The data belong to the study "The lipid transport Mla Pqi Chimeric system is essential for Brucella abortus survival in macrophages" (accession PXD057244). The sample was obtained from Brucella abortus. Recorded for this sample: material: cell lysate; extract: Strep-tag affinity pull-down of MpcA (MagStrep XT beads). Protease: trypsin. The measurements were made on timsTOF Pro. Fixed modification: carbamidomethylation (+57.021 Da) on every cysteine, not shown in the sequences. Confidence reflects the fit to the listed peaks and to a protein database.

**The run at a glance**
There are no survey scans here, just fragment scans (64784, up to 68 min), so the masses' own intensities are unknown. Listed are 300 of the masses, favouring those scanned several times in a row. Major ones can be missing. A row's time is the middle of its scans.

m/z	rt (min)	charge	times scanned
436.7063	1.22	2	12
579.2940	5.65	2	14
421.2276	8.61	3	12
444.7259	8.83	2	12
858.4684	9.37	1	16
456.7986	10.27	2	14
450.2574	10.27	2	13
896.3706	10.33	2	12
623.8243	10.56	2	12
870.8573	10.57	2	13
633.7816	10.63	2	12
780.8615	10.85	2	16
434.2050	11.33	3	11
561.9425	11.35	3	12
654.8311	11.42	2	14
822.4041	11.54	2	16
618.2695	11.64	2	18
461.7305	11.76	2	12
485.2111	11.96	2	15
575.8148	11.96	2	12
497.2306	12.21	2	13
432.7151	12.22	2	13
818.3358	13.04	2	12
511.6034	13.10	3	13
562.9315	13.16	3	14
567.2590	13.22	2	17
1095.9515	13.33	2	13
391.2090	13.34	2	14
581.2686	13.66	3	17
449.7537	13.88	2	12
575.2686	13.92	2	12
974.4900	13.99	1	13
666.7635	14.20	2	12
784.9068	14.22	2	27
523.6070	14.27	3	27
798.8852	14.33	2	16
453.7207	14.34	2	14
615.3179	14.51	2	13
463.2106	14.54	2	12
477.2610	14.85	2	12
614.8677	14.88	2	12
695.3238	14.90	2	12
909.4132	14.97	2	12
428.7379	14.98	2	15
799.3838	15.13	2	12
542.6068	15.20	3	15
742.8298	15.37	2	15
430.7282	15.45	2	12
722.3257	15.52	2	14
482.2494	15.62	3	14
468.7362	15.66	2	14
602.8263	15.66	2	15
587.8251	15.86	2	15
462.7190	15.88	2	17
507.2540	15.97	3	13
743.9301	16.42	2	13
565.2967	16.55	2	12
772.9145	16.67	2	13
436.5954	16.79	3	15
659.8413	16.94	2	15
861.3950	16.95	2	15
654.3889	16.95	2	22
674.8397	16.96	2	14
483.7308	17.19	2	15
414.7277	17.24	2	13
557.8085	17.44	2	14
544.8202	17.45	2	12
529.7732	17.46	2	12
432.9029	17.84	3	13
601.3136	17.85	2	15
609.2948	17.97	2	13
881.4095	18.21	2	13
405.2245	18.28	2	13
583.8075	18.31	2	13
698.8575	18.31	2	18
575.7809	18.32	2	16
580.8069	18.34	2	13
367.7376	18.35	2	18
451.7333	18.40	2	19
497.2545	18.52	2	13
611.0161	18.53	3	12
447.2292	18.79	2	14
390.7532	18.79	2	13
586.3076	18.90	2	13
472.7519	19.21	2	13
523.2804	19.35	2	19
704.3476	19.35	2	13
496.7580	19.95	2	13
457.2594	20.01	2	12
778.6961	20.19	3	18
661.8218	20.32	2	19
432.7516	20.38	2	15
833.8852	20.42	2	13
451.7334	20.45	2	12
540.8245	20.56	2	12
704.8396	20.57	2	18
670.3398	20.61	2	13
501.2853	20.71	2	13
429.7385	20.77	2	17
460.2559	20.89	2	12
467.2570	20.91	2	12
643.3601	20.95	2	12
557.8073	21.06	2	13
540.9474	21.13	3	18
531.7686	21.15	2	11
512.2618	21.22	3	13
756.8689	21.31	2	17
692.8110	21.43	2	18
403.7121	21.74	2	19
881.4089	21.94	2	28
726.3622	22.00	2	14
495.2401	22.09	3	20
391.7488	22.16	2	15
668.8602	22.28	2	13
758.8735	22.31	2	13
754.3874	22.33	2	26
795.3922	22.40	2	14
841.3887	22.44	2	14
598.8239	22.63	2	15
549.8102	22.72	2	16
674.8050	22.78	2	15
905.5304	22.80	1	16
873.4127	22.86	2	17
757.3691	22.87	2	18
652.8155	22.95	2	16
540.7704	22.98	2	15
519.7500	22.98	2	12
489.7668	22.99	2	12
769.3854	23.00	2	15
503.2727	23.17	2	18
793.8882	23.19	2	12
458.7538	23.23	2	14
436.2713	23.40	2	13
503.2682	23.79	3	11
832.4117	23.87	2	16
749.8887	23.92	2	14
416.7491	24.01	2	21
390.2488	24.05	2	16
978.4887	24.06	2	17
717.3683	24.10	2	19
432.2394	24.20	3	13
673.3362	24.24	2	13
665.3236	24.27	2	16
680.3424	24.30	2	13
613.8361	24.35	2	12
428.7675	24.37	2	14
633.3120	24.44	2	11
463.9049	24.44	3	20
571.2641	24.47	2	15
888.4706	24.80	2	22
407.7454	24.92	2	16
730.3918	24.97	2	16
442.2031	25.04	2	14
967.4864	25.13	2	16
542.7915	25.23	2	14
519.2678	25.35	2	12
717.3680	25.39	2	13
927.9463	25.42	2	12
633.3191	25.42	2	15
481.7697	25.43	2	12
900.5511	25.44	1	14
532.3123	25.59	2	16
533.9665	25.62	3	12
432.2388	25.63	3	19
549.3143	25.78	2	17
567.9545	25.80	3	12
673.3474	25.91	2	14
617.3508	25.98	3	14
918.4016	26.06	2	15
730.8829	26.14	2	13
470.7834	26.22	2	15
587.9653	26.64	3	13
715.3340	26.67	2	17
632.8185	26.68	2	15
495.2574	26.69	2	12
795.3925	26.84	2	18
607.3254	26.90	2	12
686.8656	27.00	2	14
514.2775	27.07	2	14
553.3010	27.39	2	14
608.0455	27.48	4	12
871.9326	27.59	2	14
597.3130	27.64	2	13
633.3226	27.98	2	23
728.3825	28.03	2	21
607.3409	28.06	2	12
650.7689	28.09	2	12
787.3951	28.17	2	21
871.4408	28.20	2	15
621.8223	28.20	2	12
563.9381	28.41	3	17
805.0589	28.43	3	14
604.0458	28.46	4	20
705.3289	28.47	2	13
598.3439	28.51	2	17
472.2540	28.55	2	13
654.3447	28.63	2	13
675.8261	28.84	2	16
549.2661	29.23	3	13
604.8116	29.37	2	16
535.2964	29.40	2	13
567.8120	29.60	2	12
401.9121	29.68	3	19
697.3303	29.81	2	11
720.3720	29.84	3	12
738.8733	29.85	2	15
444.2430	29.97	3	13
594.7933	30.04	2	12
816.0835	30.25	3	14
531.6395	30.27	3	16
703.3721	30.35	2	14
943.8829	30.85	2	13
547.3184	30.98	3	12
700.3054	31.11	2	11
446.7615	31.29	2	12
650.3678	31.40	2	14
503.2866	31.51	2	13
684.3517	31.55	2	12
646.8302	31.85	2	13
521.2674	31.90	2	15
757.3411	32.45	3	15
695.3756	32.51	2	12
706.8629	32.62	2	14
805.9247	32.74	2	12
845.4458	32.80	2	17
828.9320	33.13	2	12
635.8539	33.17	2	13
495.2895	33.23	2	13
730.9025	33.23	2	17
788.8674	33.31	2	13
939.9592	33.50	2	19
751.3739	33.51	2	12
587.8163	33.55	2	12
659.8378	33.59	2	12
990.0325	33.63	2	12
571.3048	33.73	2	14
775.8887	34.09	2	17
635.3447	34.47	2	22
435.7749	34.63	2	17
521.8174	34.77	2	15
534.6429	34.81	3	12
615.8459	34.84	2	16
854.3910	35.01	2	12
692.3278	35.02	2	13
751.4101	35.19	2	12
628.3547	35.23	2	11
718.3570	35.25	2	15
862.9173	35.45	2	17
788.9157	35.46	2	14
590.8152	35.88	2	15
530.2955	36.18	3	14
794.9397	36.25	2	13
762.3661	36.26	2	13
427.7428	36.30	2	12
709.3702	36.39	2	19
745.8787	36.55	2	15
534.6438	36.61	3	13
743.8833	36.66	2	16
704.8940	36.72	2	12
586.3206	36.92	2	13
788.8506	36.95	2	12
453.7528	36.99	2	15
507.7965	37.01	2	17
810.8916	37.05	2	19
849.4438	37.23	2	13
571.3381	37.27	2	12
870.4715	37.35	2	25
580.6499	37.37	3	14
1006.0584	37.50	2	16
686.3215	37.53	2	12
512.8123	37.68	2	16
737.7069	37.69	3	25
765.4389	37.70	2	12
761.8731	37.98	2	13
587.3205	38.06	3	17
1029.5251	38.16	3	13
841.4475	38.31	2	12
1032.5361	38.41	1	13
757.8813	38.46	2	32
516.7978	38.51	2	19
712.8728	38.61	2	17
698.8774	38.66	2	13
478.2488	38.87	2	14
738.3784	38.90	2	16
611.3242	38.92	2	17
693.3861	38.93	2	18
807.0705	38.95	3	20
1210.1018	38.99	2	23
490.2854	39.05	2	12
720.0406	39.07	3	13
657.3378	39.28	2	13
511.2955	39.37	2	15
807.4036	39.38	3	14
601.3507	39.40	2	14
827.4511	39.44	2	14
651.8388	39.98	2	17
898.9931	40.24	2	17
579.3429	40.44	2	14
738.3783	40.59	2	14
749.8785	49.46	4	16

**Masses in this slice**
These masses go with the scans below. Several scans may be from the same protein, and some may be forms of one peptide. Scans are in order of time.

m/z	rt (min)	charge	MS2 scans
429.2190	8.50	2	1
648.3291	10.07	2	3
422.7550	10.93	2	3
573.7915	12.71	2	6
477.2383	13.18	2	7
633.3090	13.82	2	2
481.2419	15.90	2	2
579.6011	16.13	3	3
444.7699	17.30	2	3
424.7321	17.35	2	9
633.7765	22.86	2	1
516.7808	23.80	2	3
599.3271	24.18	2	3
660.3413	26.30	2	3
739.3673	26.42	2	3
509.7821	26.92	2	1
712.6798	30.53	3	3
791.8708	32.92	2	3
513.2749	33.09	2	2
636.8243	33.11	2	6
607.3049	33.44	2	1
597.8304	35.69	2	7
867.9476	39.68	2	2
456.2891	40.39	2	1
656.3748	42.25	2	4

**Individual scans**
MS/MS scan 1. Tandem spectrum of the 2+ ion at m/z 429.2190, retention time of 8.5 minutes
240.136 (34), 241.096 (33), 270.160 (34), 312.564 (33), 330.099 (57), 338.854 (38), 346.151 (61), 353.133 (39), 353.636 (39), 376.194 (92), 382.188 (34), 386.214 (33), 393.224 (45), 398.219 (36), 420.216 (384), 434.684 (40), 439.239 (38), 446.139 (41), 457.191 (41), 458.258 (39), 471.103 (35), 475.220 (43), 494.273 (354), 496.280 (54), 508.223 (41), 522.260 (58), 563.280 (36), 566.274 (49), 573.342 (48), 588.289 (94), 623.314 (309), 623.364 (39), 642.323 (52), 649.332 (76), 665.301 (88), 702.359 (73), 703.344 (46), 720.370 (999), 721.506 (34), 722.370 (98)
Interpreted peaks:
y3 +FAR: 393.224
y4 +T: 494.273
y5 +E: 623.314
y6 +P: 720.370
y3-NH3: 376.194
y6-H2O: 702.359
y6-NH3: 703.344
b3-H2O: 346.151
b6-H2O: 665.301
prec-H2O++: 420.216
int(PETF): 475.220
Peptide: HPETFAR (confident)

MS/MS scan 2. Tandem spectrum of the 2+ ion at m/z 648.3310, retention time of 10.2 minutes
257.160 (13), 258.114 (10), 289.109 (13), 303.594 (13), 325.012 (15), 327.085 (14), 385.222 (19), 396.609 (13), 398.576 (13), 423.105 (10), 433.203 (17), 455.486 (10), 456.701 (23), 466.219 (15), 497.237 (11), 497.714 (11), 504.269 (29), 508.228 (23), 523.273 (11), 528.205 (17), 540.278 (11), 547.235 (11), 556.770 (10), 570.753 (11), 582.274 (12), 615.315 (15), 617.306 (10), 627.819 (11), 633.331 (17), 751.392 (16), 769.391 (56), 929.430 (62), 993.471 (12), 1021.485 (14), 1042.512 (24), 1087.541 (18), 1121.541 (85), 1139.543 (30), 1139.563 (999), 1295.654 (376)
Interpreted peaks:
y9: 1139.543
b3 +RDL: 385.222
b9: 1121.541
b4-NH3: 497.237
prec: 1295.654
Peptide: RDLEKVCGYR (possible)

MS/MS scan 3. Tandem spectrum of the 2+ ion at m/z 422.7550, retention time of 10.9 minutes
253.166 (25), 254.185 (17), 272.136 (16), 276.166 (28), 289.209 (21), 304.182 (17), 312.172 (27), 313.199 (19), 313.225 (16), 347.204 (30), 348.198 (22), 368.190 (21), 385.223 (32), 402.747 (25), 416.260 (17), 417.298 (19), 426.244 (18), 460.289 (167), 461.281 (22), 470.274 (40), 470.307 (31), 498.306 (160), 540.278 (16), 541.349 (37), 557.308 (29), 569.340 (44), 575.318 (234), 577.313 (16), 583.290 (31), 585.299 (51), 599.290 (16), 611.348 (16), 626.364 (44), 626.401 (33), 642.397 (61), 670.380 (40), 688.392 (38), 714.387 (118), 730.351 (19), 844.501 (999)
Interpreted peaks:
y2 +TR: 276.166
y3 +A: 347.204
y4 +L: 460.289
y5 +D: 575.318
b3 +LRD: 385.223
b4 +L: 498.306
b5 +A: 569.340
b6 +T: 670.380
y5-H2O: 557.308
y6-NH3: 714.387
b2-NH3: 253.166
b3-NH3: 368.190
a4: 470.307
a5: 541.349
a6: 642.397
prec: 844.501
Peptide: LRDLATR (confident)

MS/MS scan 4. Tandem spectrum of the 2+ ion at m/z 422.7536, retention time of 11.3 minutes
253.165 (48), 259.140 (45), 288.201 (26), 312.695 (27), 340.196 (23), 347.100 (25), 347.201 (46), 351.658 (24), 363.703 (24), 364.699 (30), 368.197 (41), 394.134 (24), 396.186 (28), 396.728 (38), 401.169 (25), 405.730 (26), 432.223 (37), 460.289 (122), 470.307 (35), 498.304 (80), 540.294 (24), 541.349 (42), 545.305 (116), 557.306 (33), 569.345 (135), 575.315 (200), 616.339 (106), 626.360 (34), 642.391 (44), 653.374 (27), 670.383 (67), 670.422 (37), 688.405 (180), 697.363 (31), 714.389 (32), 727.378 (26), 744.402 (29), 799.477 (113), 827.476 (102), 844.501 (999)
Same precursor as scan 3 and at about the same time. Recurring here: scan 3's b4, b5, b6, y3, y4 and y5.
Interpreted peaks:
y3 +ATR: 347.201
y4 +L: 460.289
y5 +D: 575.315
b4: 498.304
b5 +A: 569.345
b6 +T: 670.383
y2-NH3: 259.140
y5-H2O: 557.306
y6-NH3: 714.389
b2-NH3: 253.165
b3-NH3: 368.197
b6-NH3: 653.374
a4: 470.307
a5: 541.349
a6: 642.391
prec: 844.501
Peptide: LRDLATR (confident)
Probably mixed in: VQALEQR (2+, m/z 422.24): y3 432.223, y4 545.305, y5 616.339, y6 744.402

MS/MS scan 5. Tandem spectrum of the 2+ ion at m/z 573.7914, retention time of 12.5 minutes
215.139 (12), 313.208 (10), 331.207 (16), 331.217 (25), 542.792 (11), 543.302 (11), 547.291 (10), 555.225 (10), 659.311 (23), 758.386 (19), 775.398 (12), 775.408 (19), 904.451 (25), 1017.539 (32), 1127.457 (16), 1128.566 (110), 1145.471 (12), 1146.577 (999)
Interpreted peaks:
y2 +RR: 331.217
y4 +TD: 547.291
y6 +VE: 775.408
y7 +E: 904.451
y8 +I: 1017.539
y2-H2O: 313.208
y5-NH3: 659.311
y6-NH3: 758.386
a2: 215.139
prec: 1146.577
Peptide: EIEVETDRR (probable)

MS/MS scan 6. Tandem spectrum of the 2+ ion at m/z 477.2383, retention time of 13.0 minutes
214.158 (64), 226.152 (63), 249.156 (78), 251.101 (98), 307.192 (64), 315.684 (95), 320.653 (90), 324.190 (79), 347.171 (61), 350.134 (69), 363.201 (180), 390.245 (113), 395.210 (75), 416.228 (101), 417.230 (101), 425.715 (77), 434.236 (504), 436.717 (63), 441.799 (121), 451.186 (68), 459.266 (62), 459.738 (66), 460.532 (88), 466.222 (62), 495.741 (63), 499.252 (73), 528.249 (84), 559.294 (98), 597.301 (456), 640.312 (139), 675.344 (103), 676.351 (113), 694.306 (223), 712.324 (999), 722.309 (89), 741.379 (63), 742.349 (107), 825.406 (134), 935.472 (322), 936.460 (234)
Interpreted peaks:
y3 +TSR: 363.201
y4 +A: 434.236
y5 +Y: 597.301
y6 +D: 712.324
y7 +I: 825.406
y4-H2O: 416.228
y6-H2O: 694.306
a2: 214.158
int(DYA): 350.134
int(DYAT): 451.186
Peptide: QIDYATSR (confident)

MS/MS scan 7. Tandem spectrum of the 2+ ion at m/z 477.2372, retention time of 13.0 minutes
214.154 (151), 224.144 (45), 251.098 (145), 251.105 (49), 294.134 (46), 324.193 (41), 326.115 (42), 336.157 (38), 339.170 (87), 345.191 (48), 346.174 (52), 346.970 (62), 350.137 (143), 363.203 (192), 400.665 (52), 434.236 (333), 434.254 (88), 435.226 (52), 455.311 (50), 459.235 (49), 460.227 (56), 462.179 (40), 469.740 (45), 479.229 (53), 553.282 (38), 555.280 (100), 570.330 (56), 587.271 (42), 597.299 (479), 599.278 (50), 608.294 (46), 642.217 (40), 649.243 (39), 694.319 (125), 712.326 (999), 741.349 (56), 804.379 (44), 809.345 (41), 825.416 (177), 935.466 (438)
The same precursor as scan 6 and at about the same time. Recurring here: scan 6's y3, y4, y5, y6 and y7.
Interpreted peaks:
y3 +TSR: 363.203
y4 +A: 434.236
y5 +Y: 597.299
y6 +D: 712.326
y7 +I: 825.416
y3-H2O: 345.191
y3-NH3: 346.174
y6-H2O: 694.319
b3-H2O: 339.170
a2: 214.154
int(YAT): 336.157
int(DYA): 350.137
Peptide: QIDYATSR (confident)

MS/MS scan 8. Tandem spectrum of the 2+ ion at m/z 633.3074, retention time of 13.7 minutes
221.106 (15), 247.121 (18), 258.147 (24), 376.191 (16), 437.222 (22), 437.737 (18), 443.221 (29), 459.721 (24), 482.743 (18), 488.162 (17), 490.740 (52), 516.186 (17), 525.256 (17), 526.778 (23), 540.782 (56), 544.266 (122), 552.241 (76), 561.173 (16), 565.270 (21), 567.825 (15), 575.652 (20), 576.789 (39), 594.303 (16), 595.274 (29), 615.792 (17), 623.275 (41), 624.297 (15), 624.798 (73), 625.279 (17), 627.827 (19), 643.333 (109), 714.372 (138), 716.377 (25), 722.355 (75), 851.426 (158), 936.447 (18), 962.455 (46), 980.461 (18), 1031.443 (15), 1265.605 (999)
Interpreted peaks:
y3 +MHR: 443.221
y4 +T: 544.266
y5 +V: 643.333
y6 +A: 714.372
y7 +H: 851.426
y8 +E: 980.461
y8++: 490.740
b5: 552.241
b6 +A: 623.275
b7 +V: 722.355
y8-H2O: 962.455
a3: 258.147
prec-H2O++: 624.297
prec-NH3++: 624.798
prec: 1265.605
Peptide: DAVEHAVTMHR (confident)

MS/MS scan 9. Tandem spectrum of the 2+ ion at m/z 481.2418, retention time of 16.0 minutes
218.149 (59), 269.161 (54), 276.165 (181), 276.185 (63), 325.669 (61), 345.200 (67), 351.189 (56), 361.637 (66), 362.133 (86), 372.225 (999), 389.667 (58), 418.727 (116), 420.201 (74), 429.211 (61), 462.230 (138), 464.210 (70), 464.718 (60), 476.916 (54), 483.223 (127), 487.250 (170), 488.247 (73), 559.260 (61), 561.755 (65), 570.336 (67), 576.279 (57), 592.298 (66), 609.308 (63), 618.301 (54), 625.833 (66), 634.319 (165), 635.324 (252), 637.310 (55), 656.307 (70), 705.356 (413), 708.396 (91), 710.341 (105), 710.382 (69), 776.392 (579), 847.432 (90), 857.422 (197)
Interpreted peaks:
y2 +AK: 218.149
y4 +PG: 372.225
y5 +D: 487.250
y6 +F: 634.319
y7 +A: 705.356
y8 +A: 776.392
y9 +A: 847.432
Peptide: NAAAFDPGAK (confident)

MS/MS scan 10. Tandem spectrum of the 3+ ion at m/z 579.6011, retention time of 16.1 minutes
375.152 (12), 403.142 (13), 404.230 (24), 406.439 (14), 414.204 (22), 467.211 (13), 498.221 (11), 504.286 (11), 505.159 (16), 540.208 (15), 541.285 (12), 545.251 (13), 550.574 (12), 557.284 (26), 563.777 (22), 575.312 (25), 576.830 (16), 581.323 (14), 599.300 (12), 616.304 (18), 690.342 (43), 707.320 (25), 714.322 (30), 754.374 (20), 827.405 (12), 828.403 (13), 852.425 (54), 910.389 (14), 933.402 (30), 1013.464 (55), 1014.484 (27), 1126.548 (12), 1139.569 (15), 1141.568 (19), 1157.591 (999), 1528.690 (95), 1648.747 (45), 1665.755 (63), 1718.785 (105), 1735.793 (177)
Interpreted peaks:
y5: 575.312
y6 +D: 690.342
y7 +H: 827.405
y7++: 414.204
y9 +GE: 1013.464
y10 +I: 1126.548
y10++: 563.777
y11++ +A: 599.300
y13++ +DD: 714.322
y14 +T: 1528.690
y15 +H: 1665.755
b5: 540.208
b9: 910.389
y7 M+1: 828.403
Peptide: AHTDDAIGEHDTDALR (confident)

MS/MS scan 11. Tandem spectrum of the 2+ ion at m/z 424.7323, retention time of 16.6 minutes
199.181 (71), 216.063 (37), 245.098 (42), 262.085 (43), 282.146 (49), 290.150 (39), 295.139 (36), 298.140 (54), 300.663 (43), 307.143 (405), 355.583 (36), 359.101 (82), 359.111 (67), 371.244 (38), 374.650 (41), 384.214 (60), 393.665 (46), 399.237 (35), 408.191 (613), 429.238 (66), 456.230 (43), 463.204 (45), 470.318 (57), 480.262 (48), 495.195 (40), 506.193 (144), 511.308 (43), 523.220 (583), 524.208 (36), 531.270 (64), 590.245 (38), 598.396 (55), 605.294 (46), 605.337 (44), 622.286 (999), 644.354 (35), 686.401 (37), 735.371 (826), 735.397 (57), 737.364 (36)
Interpreted peaks:
y2 +CK: 307.143
y3 +T: 408.191
y4 +D: 523.220
y5 +V: 622.286
y6 +L: 735.371
y4-NH3: 506.193
a2: 199.181
int(TC): 262.085
int(LVDT): 429.238
Peptide: ILVDTCK (confident)

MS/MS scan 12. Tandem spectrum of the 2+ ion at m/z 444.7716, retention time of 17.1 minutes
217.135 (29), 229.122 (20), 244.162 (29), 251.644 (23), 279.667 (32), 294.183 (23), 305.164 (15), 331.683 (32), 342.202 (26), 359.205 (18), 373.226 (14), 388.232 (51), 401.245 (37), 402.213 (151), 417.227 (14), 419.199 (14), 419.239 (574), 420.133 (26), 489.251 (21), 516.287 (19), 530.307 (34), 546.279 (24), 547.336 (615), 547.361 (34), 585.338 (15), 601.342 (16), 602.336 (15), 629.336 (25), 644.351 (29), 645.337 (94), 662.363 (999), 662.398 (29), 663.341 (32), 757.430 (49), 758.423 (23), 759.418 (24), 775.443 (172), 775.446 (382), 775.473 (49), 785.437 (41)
Interpreted peaks:
y3 +PFR: 419.239
y4 +K: 547.336
y5 +D: 662.363
y5++: 331.683
y6 +I: 775.446
b3 +IID: 342.202
y2-NH3: 305.164
y3-NH3: 402.213
y4-NH3: 530.307
y5-H2O: 644.351
y5-NH3: 645.337
y6-H2O: 757.430
y6-NH3: 758.423
int(KPF): 373.226
Peptide: IIDKPFR (confident)

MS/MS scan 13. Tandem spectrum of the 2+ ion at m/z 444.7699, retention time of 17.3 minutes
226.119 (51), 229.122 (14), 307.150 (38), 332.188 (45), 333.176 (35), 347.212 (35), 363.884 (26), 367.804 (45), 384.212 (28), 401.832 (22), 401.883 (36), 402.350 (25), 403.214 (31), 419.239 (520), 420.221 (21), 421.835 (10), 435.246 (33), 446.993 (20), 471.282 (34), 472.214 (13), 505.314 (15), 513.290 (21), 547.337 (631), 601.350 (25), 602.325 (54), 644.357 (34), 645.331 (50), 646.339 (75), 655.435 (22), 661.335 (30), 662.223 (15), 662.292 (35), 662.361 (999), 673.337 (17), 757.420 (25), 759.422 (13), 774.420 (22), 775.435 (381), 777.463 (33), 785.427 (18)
The same precursor as scan 12 and at about the same time. Shared peaks include scan 12's y3, y4, y5 and y6.
Interpreted peaks:
y3 +PFR: 419.239
y4 +K: 547.337
y5 +D: 662.361
y6 +I: 775.435
y5-H2O: 644.357
y5-NH3: 645.331
Peptide: IIDKPFR (confident)

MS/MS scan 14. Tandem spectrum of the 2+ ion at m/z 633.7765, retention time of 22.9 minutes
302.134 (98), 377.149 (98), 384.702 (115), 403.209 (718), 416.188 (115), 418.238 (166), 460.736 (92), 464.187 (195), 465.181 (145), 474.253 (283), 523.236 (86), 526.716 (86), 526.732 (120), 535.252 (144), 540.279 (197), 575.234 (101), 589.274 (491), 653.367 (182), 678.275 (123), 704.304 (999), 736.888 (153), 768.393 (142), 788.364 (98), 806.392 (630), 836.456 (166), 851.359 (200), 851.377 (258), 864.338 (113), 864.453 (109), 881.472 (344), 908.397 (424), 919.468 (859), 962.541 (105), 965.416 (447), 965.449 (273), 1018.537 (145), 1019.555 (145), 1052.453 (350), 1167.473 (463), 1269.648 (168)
Interpreted peaks:
y3 +PMR: 403.209
y4 +A: 474.253
y5 +D: 589.274
y6 +D: 704.304
y7 +F: 851.377
y8 +G: 908.397
y9 +G: 965.416
y10 +S: 1052.453
y10++: 526.732
y11 +D: 1167.473
b3 +VDS: 302.134
b7: 678.275
b9 +DA: 864.338
y11-H2O++: 575.234
int(GGFD): 377.149
Peptide: VDSGGFDDAPMR (confident)
Probably mixed in: EVAKPNELVLDDETAKK (3+, m/z 633.67): b7 768.393, y7 806.392, b8 881.472, y9 1018.537

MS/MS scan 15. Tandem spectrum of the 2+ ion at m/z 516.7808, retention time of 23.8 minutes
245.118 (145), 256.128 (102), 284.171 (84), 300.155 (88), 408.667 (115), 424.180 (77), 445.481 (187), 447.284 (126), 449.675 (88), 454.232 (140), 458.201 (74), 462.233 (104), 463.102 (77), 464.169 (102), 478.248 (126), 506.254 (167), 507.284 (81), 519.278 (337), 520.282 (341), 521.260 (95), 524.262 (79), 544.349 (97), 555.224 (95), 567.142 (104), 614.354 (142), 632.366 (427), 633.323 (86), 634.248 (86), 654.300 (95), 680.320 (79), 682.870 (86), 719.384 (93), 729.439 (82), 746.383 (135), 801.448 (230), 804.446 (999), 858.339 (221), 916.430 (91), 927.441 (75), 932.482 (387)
Interpreted peaks:
y5: 519.278
y6 +L: 632.366
y8 +AT: 804.446
b3 +VEA: 300.155
y6-H2O: 614.354
Peptide: VEATLGSLDK (probable)

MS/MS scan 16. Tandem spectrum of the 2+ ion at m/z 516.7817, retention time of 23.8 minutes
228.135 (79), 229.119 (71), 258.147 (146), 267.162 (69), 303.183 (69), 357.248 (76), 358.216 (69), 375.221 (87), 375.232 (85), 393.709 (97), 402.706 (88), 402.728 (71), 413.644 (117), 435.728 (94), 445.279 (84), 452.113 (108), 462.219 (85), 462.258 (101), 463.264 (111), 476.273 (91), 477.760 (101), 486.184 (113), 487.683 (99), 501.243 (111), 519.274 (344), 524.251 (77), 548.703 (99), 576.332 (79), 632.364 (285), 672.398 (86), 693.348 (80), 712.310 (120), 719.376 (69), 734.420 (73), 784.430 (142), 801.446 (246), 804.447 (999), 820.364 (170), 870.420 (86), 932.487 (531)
The same precursor as scan 15 and at about the same time. Shared peaks include that scan's y5, y6 and y8.
Interpreted peaks:
y3 +LDK: 375.221
y4 +S: 462.258
y5 +G: 519.274
y6 +L: 632.364
y8 +AT: 804.447
y8++: 402.728
b2 +VE: 229.119
int(LGS): 258.147
Peptide: VEATLGSLDK (confident)

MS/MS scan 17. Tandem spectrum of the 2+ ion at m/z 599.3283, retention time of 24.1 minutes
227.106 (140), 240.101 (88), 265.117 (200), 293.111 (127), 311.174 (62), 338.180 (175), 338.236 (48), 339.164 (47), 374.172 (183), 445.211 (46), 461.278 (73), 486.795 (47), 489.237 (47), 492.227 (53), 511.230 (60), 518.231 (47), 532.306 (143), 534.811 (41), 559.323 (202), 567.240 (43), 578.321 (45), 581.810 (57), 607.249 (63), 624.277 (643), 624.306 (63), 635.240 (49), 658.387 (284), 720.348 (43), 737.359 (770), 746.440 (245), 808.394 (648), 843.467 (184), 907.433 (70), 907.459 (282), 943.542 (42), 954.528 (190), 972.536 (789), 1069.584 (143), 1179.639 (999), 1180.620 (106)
Interpreted peaks:
y5: 461.278
y6 +A: 532.306
y8 +TI: 746.440
y10 +PE: 972.536
y11 +P: 1069.584
y10-H2O: 954.528
b7-NH3: 720.348
Peptide: QPPETIASGLGK (probable)
Probably mixed in: EYVAINGDYR (2+, m/z 600.29): b2 293.111, y2 338.180, y5 624.277, y6 737.359, y7 808.394, y8 907.459

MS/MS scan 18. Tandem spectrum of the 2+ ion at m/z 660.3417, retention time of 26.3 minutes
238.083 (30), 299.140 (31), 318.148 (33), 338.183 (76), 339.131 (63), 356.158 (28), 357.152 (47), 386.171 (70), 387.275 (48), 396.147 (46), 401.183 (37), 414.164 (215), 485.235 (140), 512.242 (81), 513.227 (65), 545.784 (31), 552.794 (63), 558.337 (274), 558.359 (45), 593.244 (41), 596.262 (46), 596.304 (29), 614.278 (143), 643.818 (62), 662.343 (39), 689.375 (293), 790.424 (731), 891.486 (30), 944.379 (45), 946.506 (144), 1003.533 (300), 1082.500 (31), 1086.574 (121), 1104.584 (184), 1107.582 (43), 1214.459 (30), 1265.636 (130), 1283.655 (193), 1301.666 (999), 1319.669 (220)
Interpreted peaks:
y3 +VIR: 387.275
y5 +GN: 558.337
y6 +M: 689.375
y7 +T: 790.424
y9 +GV: 946.506
y10 +G: 1003.533
y11 +T: 1104.584
y11++: 552.794
y12++ +S: 596.304
y11-H2O: 1086.574
b4-H2O: 356.158
b5-NH3: 414.164
b6-H2O: 512.242
b6-NH3: 513.227
b7-NH3: 614.278
prec: 1319.669
Peptide: QSTGGVTMGNVIR (confident)

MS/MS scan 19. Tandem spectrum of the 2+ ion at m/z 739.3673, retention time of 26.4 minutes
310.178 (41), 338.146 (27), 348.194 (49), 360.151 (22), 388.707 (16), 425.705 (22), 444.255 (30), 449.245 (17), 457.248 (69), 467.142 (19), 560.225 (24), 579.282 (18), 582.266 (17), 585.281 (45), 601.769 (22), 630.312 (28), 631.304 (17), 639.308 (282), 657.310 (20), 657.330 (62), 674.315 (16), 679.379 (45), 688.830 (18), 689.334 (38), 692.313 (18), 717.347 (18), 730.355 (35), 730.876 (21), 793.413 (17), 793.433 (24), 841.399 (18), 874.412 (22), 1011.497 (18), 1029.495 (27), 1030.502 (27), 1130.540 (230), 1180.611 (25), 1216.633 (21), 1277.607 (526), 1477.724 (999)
Interpreted peaks:
y2 +YK: 310.178
y3 +F: 457.248
y5 +AE: 657.330
y8 +EDK: 1029.495
y9 +T: 1130.540
y10 +F: 1277.607
y10++: 639.308
y11++ +V: 688.830
b3 +TVF: 348.194
b4 +T: 449.245
y8-H2O: 1011.497
y10-H2O++: 630.312
b11-H2O++: 657.310
prec-H2O++: 730.355
prec: 1477.724
y8 M+1: 1030.502
Peptide: TVFTEDKAEFYK (confident)

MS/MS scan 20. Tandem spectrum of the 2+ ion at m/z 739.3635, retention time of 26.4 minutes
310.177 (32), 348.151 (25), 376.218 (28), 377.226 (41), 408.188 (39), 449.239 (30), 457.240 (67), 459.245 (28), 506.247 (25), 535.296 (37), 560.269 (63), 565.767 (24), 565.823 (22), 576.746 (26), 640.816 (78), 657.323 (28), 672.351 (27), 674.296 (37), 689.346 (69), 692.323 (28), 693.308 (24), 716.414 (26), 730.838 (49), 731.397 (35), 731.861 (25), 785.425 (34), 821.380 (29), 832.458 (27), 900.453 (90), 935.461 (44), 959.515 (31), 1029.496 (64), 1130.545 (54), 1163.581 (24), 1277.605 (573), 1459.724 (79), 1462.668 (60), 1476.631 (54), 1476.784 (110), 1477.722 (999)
The same precursor as scan 19 and at about the same time. The peaks in common include scan 19's b4, y2, y3, y5, y8, y9 and y10.
Interpreted peaks:
y2 +YK: 310.177
y3 +F: 457.240
y5 +AE: 657.323
y6 +K: 785.425
y7 +D: 900.453
y8 +E: 1029.496
y9 +T: 1130.545
y9++: 565.767
y10 +F: 1277.605
b4: 449.239
b6 +ED: 693.308
y8-H2O++: 506.247
b5-H2O: 560.269
prec-NH3++: 730.838
prec: 1477.722
Peptide: TVFTEDKAEFYK (confident)

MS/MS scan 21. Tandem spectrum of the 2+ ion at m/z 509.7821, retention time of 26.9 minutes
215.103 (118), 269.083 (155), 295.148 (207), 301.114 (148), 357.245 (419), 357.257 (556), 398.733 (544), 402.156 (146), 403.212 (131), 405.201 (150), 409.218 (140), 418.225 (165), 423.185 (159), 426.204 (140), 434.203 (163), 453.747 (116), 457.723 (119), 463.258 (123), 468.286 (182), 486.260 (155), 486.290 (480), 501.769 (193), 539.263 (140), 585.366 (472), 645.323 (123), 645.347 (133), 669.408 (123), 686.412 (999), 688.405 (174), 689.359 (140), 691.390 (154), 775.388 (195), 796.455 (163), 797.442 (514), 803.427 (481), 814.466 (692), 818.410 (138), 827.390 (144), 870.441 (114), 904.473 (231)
Interpreted peaks:
y3 +PLK: 357.245
y4 +E: 486.290
y5 +V: 585.366
y6 +T: 686.412
y7 +Q: 814.466
b4: 434.203
y4-H2O: 468.286
y7-H2O: 796.455
y7-NH3: 797.442
y7-H2O++: 398.733
Peptide: GFQTVEPLK (confident)

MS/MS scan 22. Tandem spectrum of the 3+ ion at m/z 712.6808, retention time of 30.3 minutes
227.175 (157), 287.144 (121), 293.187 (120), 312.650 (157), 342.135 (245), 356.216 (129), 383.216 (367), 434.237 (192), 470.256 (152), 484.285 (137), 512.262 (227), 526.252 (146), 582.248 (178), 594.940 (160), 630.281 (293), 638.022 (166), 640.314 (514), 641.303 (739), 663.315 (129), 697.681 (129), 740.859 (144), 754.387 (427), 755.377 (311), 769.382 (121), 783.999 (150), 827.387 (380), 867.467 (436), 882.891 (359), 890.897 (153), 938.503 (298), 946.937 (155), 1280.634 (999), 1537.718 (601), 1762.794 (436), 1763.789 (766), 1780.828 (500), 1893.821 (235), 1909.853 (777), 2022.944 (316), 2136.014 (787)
Interpreted peaks:
y3 +HAR: 383.216
y4 +E: 512.262
y5 +E: 641.303
y6 +I: 754.387
y7 +I: 867.467
y7++: 434.237
y8 +A: 938.503
y11++ +PED: 640.314
y13++ +SN: 740.859
y14 +G: 1537.718
y16 +QD: 1780.828
y16++: 890.897
y17 +E: 1909.853
y18 +L: 2022.944
b2 +IL: 227.175
b3 +E: 356.216
b4 +Q: 484.285
y16-H2O: 1762.794
y16-NH3: 1763.789
prec: 2136.014
int(PEDAI): 526.252
Peptide: ILEQDGSNPEDAIIEEHAR (confident)

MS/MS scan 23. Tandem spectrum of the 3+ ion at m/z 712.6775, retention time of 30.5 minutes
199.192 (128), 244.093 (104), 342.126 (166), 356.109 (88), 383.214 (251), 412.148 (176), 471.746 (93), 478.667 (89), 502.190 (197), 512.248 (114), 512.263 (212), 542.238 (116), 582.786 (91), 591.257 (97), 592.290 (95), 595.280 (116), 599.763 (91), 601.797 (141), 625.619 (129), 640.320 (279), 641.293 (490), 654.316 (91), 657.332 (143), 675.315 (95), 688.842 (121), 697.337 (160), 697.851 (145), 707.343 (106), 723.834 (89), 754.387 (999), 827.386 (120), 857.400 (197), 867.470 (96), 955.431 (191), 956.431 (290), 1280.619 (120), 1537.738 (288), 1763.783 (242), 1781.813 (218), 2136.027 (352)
Same precursor as scan 22 and at about the same time. The peaks in common include that scan's y3, y4, y5, y6, y7, y11++ and y14.
Interpreted peaks:
y3 +HAR: 383.214
y4 +E: 512.263
y5 +E: 641.293
y6 +I: 754.387
y7 +I: 867.470
y11++: 640.320
y12++ +N: 697.337
y14 +GS: 1537.738
y17++ +EQD: 955.431
b8: 857.400
y10-H2O++: 582.786
y16-NH3: 1763.783
prec: 2136.027
int(QD): 244.093
Peptide: ILEQDGSNPEDAIIEEHAR (confident)

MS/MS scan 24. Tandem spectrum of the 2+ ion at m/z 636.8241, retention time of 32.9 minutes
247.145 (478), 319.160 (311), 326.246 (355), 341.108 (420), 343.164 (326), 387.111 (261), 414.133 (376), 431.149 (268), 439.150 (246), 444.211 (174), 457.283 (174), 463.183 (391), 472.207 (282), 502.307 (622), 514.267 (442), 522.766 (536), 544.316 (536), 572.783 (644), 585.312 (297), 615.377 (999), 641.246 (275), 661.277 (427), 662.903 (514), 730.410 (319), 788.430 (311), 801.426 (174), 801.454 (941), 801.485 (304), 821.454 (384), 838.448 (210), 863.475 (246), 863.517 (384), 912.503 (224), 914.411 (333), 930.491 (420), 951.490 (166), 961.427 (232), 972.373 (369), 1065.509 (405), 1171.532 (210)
Interpreted peaks:
y4: 502.307
y5 +L: 615.377
y6 +D: 730.410
y7 +A: 801.454
y8 +E: 930.491
y9++ +N: 522.766
b3 +IDN: 343.164
b4 +E: 472.207
y9-NH3++: 514.267
b6-NH3: 641.246
a4: 444.211
Peptide: IDNEADLDVLR (confident)

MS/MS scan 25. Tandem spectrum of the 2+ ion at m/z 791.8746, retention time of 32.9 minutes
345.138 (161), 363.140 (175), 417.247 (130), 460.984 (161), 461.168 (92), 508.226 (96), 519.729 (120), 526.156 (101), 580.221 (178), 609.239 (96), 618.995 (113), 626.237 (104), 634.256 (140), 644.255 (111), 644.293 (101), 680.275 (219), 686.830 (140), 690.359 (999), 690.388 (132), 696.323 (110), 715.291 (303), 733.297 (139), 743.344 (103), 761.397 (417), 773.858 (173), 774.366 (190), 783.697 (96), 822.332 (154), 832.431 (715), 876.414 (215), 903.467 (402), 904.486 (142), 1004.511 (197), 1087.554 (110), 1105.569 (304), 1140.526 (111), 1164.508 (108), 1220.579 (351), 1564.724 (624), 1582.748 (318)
Interpreted peaks:
y3 +LER: 417.247
y5 +SW: 690.359
y6 +A: 761.397
y7 +A: 832.431
y8 +A: 903.467
y9 +T: 1004.511
y10 +T: 1105.569
y11 +D: 1220.579
b7: 680.275
y10-H2O: 1087.554
y13-NH3++: 696.323
b4-H2O: 345.138
b8-H2O: 733.297
Peptide: SSSTDTTAAASWLER (confident)

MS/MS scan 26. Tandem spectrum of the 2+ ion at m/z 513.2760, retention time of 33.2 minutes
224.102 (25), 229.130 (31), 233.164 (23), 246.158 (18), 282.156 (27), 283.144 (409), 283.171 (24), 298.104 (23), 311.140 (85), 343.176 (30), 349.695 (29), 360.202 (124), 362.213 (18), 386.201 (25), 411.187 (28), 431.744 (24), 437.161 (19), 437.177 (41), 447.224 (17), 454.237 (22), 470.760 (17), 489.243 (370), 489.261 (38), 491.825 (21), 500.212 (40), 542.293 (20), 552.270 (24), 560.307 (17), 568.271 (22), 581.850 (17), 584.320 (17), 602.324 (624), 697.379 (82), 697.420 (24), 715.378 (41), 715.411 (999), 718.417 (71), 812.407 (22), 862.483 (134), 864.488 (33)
Interpreted peaks:
y2 +AR: 246.158
y3 +N: 360.202
y4 +E: 489.243
y5 +I: 602.324
y6 +L: 715.411
y7 +F: 862.483
y7++: 431.744
b2 +YF: 311.140
y2-NH3: 229.130
y3-NH3: 343.176
y5-H2O: 584.320
y6-NH3++: 349.695
a2: 283.144
Peptide: YFLIENAR (confident)

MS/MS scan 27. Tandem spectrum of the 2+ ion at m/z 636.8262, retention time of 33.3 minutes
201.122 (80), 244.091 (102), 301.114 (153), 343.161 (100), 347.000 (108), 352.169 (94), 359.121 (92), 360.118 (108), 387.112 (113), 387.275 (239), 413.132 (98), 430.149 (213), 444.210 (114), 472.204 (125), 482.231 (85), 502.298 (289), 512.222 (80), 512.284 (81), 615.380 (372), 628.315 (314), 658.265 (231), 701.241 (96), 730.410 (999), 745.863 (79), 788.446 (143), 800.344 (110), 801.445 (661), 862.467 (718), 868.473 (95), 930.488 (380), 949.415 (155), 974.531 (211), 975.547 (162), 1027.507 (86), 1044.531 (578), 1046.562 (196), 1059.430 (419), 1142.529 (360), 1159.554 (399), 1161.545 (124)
Same precursor as scan 24 and at about the same time. Shared peaks include that scan's b3, b4, y4, y5, y6, y7 and y8.
Interpreted peaks:
y3 +VLR: 387.275
y4 +D: 502.298
y5 +L: 615.380
y6 +D: 730.410
y7 +A: 801.445
y8 +E: 930.488
y9 +N: 1044.531
y10 +D: 1159.554
b3 +IDN: 343.161
b4 +E: 472.204
b6 +AD: 658.265
y9-NH3: 1027.507
y10-NH3: 1142.529
a2: 201.122
a4: 444.210
prec-NH3++: 628.315
int(NE): 244.091
int(DNE): 359.121
Peptide: IDNEADLDVLR (confident)

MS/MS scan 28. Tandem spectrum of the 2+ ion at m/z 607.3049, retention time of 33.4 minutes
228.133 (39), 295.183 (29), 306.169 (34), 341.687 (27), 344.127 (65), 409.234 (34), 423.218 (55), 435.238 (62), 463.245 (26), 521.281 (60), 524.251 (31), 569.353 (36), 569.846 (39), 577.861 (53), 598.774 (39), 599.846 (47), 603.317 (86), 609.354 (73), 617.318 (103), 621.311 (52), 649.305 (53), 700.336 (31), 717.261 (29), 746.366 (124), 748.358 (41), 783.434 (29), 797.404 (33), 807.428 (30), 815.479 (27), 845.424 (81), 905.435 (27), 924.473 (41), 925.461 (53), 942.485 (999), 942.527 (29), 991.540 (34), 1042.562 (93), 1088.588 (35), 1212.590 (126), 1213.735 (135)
Interpreted peaks:
y4: 617.318
y5 +E: 746.366
y6 +V: 845.424
y6++: 423.218
y7 +P: 942.485
y8++ +V: 521.281
y7-H2O: 924.473
y7-NH3: 925.461
int(PVEHW): 649.305
Peptide: GDVPVEHWFK (confident)

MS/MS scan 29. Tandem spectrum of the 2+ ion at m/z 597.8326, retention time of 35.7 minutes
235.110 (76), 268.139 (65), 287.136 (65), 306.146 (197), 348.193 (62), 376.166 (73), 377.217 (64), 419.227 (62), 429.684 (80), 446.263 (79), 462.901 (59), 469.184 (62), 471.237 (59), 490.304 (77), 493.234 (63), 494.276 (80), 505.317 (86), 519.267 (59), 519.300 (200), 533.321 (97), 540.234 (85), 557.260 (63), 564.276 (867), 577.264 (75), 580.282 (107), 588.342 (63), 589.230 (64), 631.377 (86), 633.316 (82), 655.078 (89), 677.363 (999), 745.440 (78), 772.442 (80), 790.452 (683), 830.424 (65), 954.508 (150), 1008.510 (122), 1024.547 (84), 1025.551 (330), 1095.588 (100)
Interpreted peaks:
y4: 564.276
y5 +L: 677.363
y6 +L: 790.452
y8 +AY: 1024.547
y9 +A: 1095.588
b6: 631.377
y2-NH3: 287.136
y6-H2O: 772.442
int(AY): 235.110
int(AAY): 306.146
int(AYL): 348.193
int(AAYL): 419.227
Peptide: VAAYLLYPER (confident)

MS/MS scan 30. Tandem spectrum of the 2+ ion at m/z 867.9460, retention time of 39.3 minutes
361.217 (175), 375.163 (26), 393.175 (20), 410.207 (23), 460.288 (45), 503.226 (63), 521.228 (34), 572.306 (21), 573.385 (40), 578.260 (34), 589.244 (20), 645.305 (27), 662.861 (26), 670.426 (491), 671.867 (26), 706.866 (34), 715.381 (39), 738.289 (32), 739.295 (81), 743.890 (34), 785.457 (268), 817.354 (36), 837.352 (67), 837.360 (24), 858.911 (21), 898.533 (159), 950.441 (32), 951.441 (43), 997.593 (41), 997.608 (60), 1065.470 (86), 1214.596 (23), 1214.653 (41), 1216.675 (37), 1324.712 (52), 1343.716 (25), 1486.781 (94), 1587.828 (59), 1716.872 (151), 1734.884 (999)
Interpreted peaks:
y3 +SVR: 361.217
y4 +V: 460.288
y6 +PI: 670.426
y7 +D: 785.457
y8 +L: 898.533
y9 +V: 997.608
y11 +GC: 1214.653
y12++ +Q: 671.867
y13++ +S: 715.381
y14 +G: 1486.781
y14++: 743.890
y15 +T: 1587.828
b4: 393.175
b5 +Q: 521.228
b6 +G: 578.260
b7 +C: 738.289
b8 +V: 837.352
b9 +L: 950.441
b10 +D: 1065.470
y12-H2O: 1324.712
y12-H2O++: 662.861
y13-NH3++: 706.866
b4-H2O: 375.163
b5-H2O: 503.226
prec: 1734.884
Peptide: FTGSQGCVLDPIVSVR (confident)

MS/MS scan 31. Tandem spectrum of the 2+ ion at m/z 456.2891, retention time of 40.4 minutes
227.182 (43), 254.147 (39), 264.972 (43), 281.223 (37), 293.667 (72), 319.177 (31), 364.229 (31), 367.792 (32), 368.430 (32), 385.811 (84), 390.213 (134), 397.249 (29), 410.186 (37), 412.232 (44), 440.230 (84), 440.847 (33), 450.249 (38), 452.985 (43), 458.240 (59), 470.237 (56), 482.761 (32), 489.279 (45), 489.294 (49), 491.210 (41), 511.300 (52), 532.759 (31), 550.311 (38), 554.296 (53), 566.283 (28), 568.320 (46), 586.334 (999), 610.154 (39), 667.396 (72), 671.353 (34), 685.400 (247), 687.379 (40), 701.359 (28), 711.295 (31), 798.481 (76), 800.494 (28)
Interpreted peaks:
y3 +GWK: 390.213
y4 +V: 489.279
y5 +P: 586.334
y5++: 293.667
y6 +V: 685.400
y7 +L: 798.481
int(PVG): 254.147
int(PVGW): 440.230
Peptide: LLVPVGWK (confident)

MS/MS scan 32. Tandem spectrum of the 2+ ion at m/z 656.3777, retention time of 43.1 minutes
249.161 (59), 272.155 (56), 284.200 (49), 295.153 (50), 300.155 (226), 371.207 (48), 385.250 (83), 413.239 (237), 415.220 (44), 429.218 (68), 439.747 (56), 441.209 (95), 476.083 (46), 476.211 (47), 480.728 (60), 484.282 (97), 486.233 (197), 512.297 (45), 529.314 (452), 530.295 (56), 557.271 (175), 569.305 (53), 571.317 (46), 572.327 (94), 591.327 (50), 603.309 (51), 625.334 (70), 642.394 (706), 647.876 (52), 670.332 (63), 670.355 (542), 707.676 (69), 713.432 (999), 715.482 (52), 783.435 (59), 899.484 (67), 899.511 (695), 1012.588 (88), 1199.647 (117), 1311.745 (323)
Interpreted peaks:
y5: 529.314
y6 +L: 642.394
y7 +A: 713.432
y8 +W: 899.511
y9 +L: 1012.588
y10++ +E: 571.317
b3 +IGE: 300.155
b4 +L: 413.239
b6 +WA: 670.355
b7 +L: 783.435
y11-NH3++: 591.327
prec: 1311.745
int(LWA): 371.207
int(GELW): 486.233
Peptide: IGELWALPSAVR (confident)

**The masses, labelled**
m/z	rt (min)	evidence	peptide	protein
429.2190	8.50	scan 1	HPETFAR	Cyclic beta 1-2 glucan synthetase (Q57FR0)
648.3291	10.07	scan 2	RDLEKVCGYR (only a guess)	Cyclic beta 1-2 glucan synthetase (Q57FR0), if the peptide is right
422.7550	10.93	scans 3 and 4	LRDLATR	Cyclic beta 1-2 glucan synthetase (Q57FR0)
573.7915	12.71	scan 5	EIEVETDRR	Cyclic beta 1-2 glucan synthetase (Q57FR0)
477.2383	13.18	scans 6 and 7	QIDYATSR	Cyclic beta 1-2 glucan synthetase (Q57FR0)
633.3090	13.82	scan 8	DAVEHAVTMHR	Cyclic beta 1-2 glucan synthetase (Q57FR0)
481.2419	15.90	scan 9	NAAAFDPGAK	Cyclic beta 1-2 glucan synthetase (Q57FR0)
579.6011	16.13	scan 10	AHTDDAIGEHDTDALR	Cyclic beta 1-2 glucan synthetase (Q57FR0)
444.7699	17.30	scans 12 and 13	IIDKPFR	Cyclic beta 1-2 glucan synthetase (Q57FR0)
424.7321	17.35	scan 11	ILVDTCK	Cyclic beta 1-2 glucan synthetase (Q57FR0)
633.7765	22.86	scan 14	VDSGGFDDAPMR	Cyclic beta 1-2 glucan synthetase (Q57FR0)
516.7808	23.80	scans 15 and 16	VEATLGSLDK	Cyclic beta 1-2 glucan synthetase (Q57FR0)
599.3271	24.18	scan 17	QPPETIASGLGK	Cyclic beta 1-2 glucan synthetase (Q57FR0)
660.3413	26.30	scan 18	QSTGGVTMGNVIR	Cyclic beta 1-2 glucan synthetase (Q57FR0)
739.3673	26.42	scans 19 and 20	TVFTEDKAEFYK	Cyclic beta 1-2 glucan synthetase (Q57FR0)
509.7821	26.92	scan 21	GFQTVEPLK	Cyclic beta 1-2 glucan synthetase (Q57FR0)
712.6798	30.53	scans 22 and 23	ILEQDGSNPEDAIIEEHAR	Cyclic beta 1-2 glucan synthetase (Q57FR0)
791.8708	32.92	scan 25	SSSTDTTAAASWLER	Cyclic beta 1-2 glucan synthetase (Q57FR0)
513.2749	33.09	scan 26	YFLIENAR	Cyclic beta 1-2 glucan synthetase (Q57FR0)
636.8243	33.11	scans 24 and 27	IDNEADLDVLR	Cyclic beta 1-2 glucan synthetase (Q57FR0)
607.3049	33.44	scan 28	GDVPVEHWFK	Cyclic beta 1-2 glucan synthetase (Q57FR0)
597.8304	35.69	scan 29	VAAYLLYPER	Cyclic beta 1-2 glucan synthetase (Q57FR0)
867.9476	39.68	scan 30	FTGSQGCVLDPIVSVR	Cyclic beta 1-2 glucan synthetase (Q57FR0)
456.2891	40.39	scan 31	LLVPVGWK	Cyclic beta 1-2 glucan synthetase (Q57FR0)
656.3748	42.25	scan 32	IGELWALPSAVR	Cyclic beta 1-2 glucan synthetase (Q57FR0)

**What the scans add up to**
- Scans 1, 3, 4, 5, 6, 7, 8, 9, 10, 11, 12, 13, 14, 15, 16, 17, 18, 19, 20, 21, 22, 23, 24, 25, 26, 27, 28, 29, 30, 31 and 32: 24 peptides of Cyclic beta 1-2 glucan synthetase (BruAb1_0108, Q57FR0). These scans cover residues 165-193, 251-297, 1076-1085, 1235-1257, 1260-1266, 1321-1330, 1334-1341, 1380-1387, 1545-1563, 1638-1649, 1752-1760, 1771-1796, 1820-1837, 1866-1875, 1879-1890 and 1910-1920 of its 2867 residues. Scan 2 may belong here too.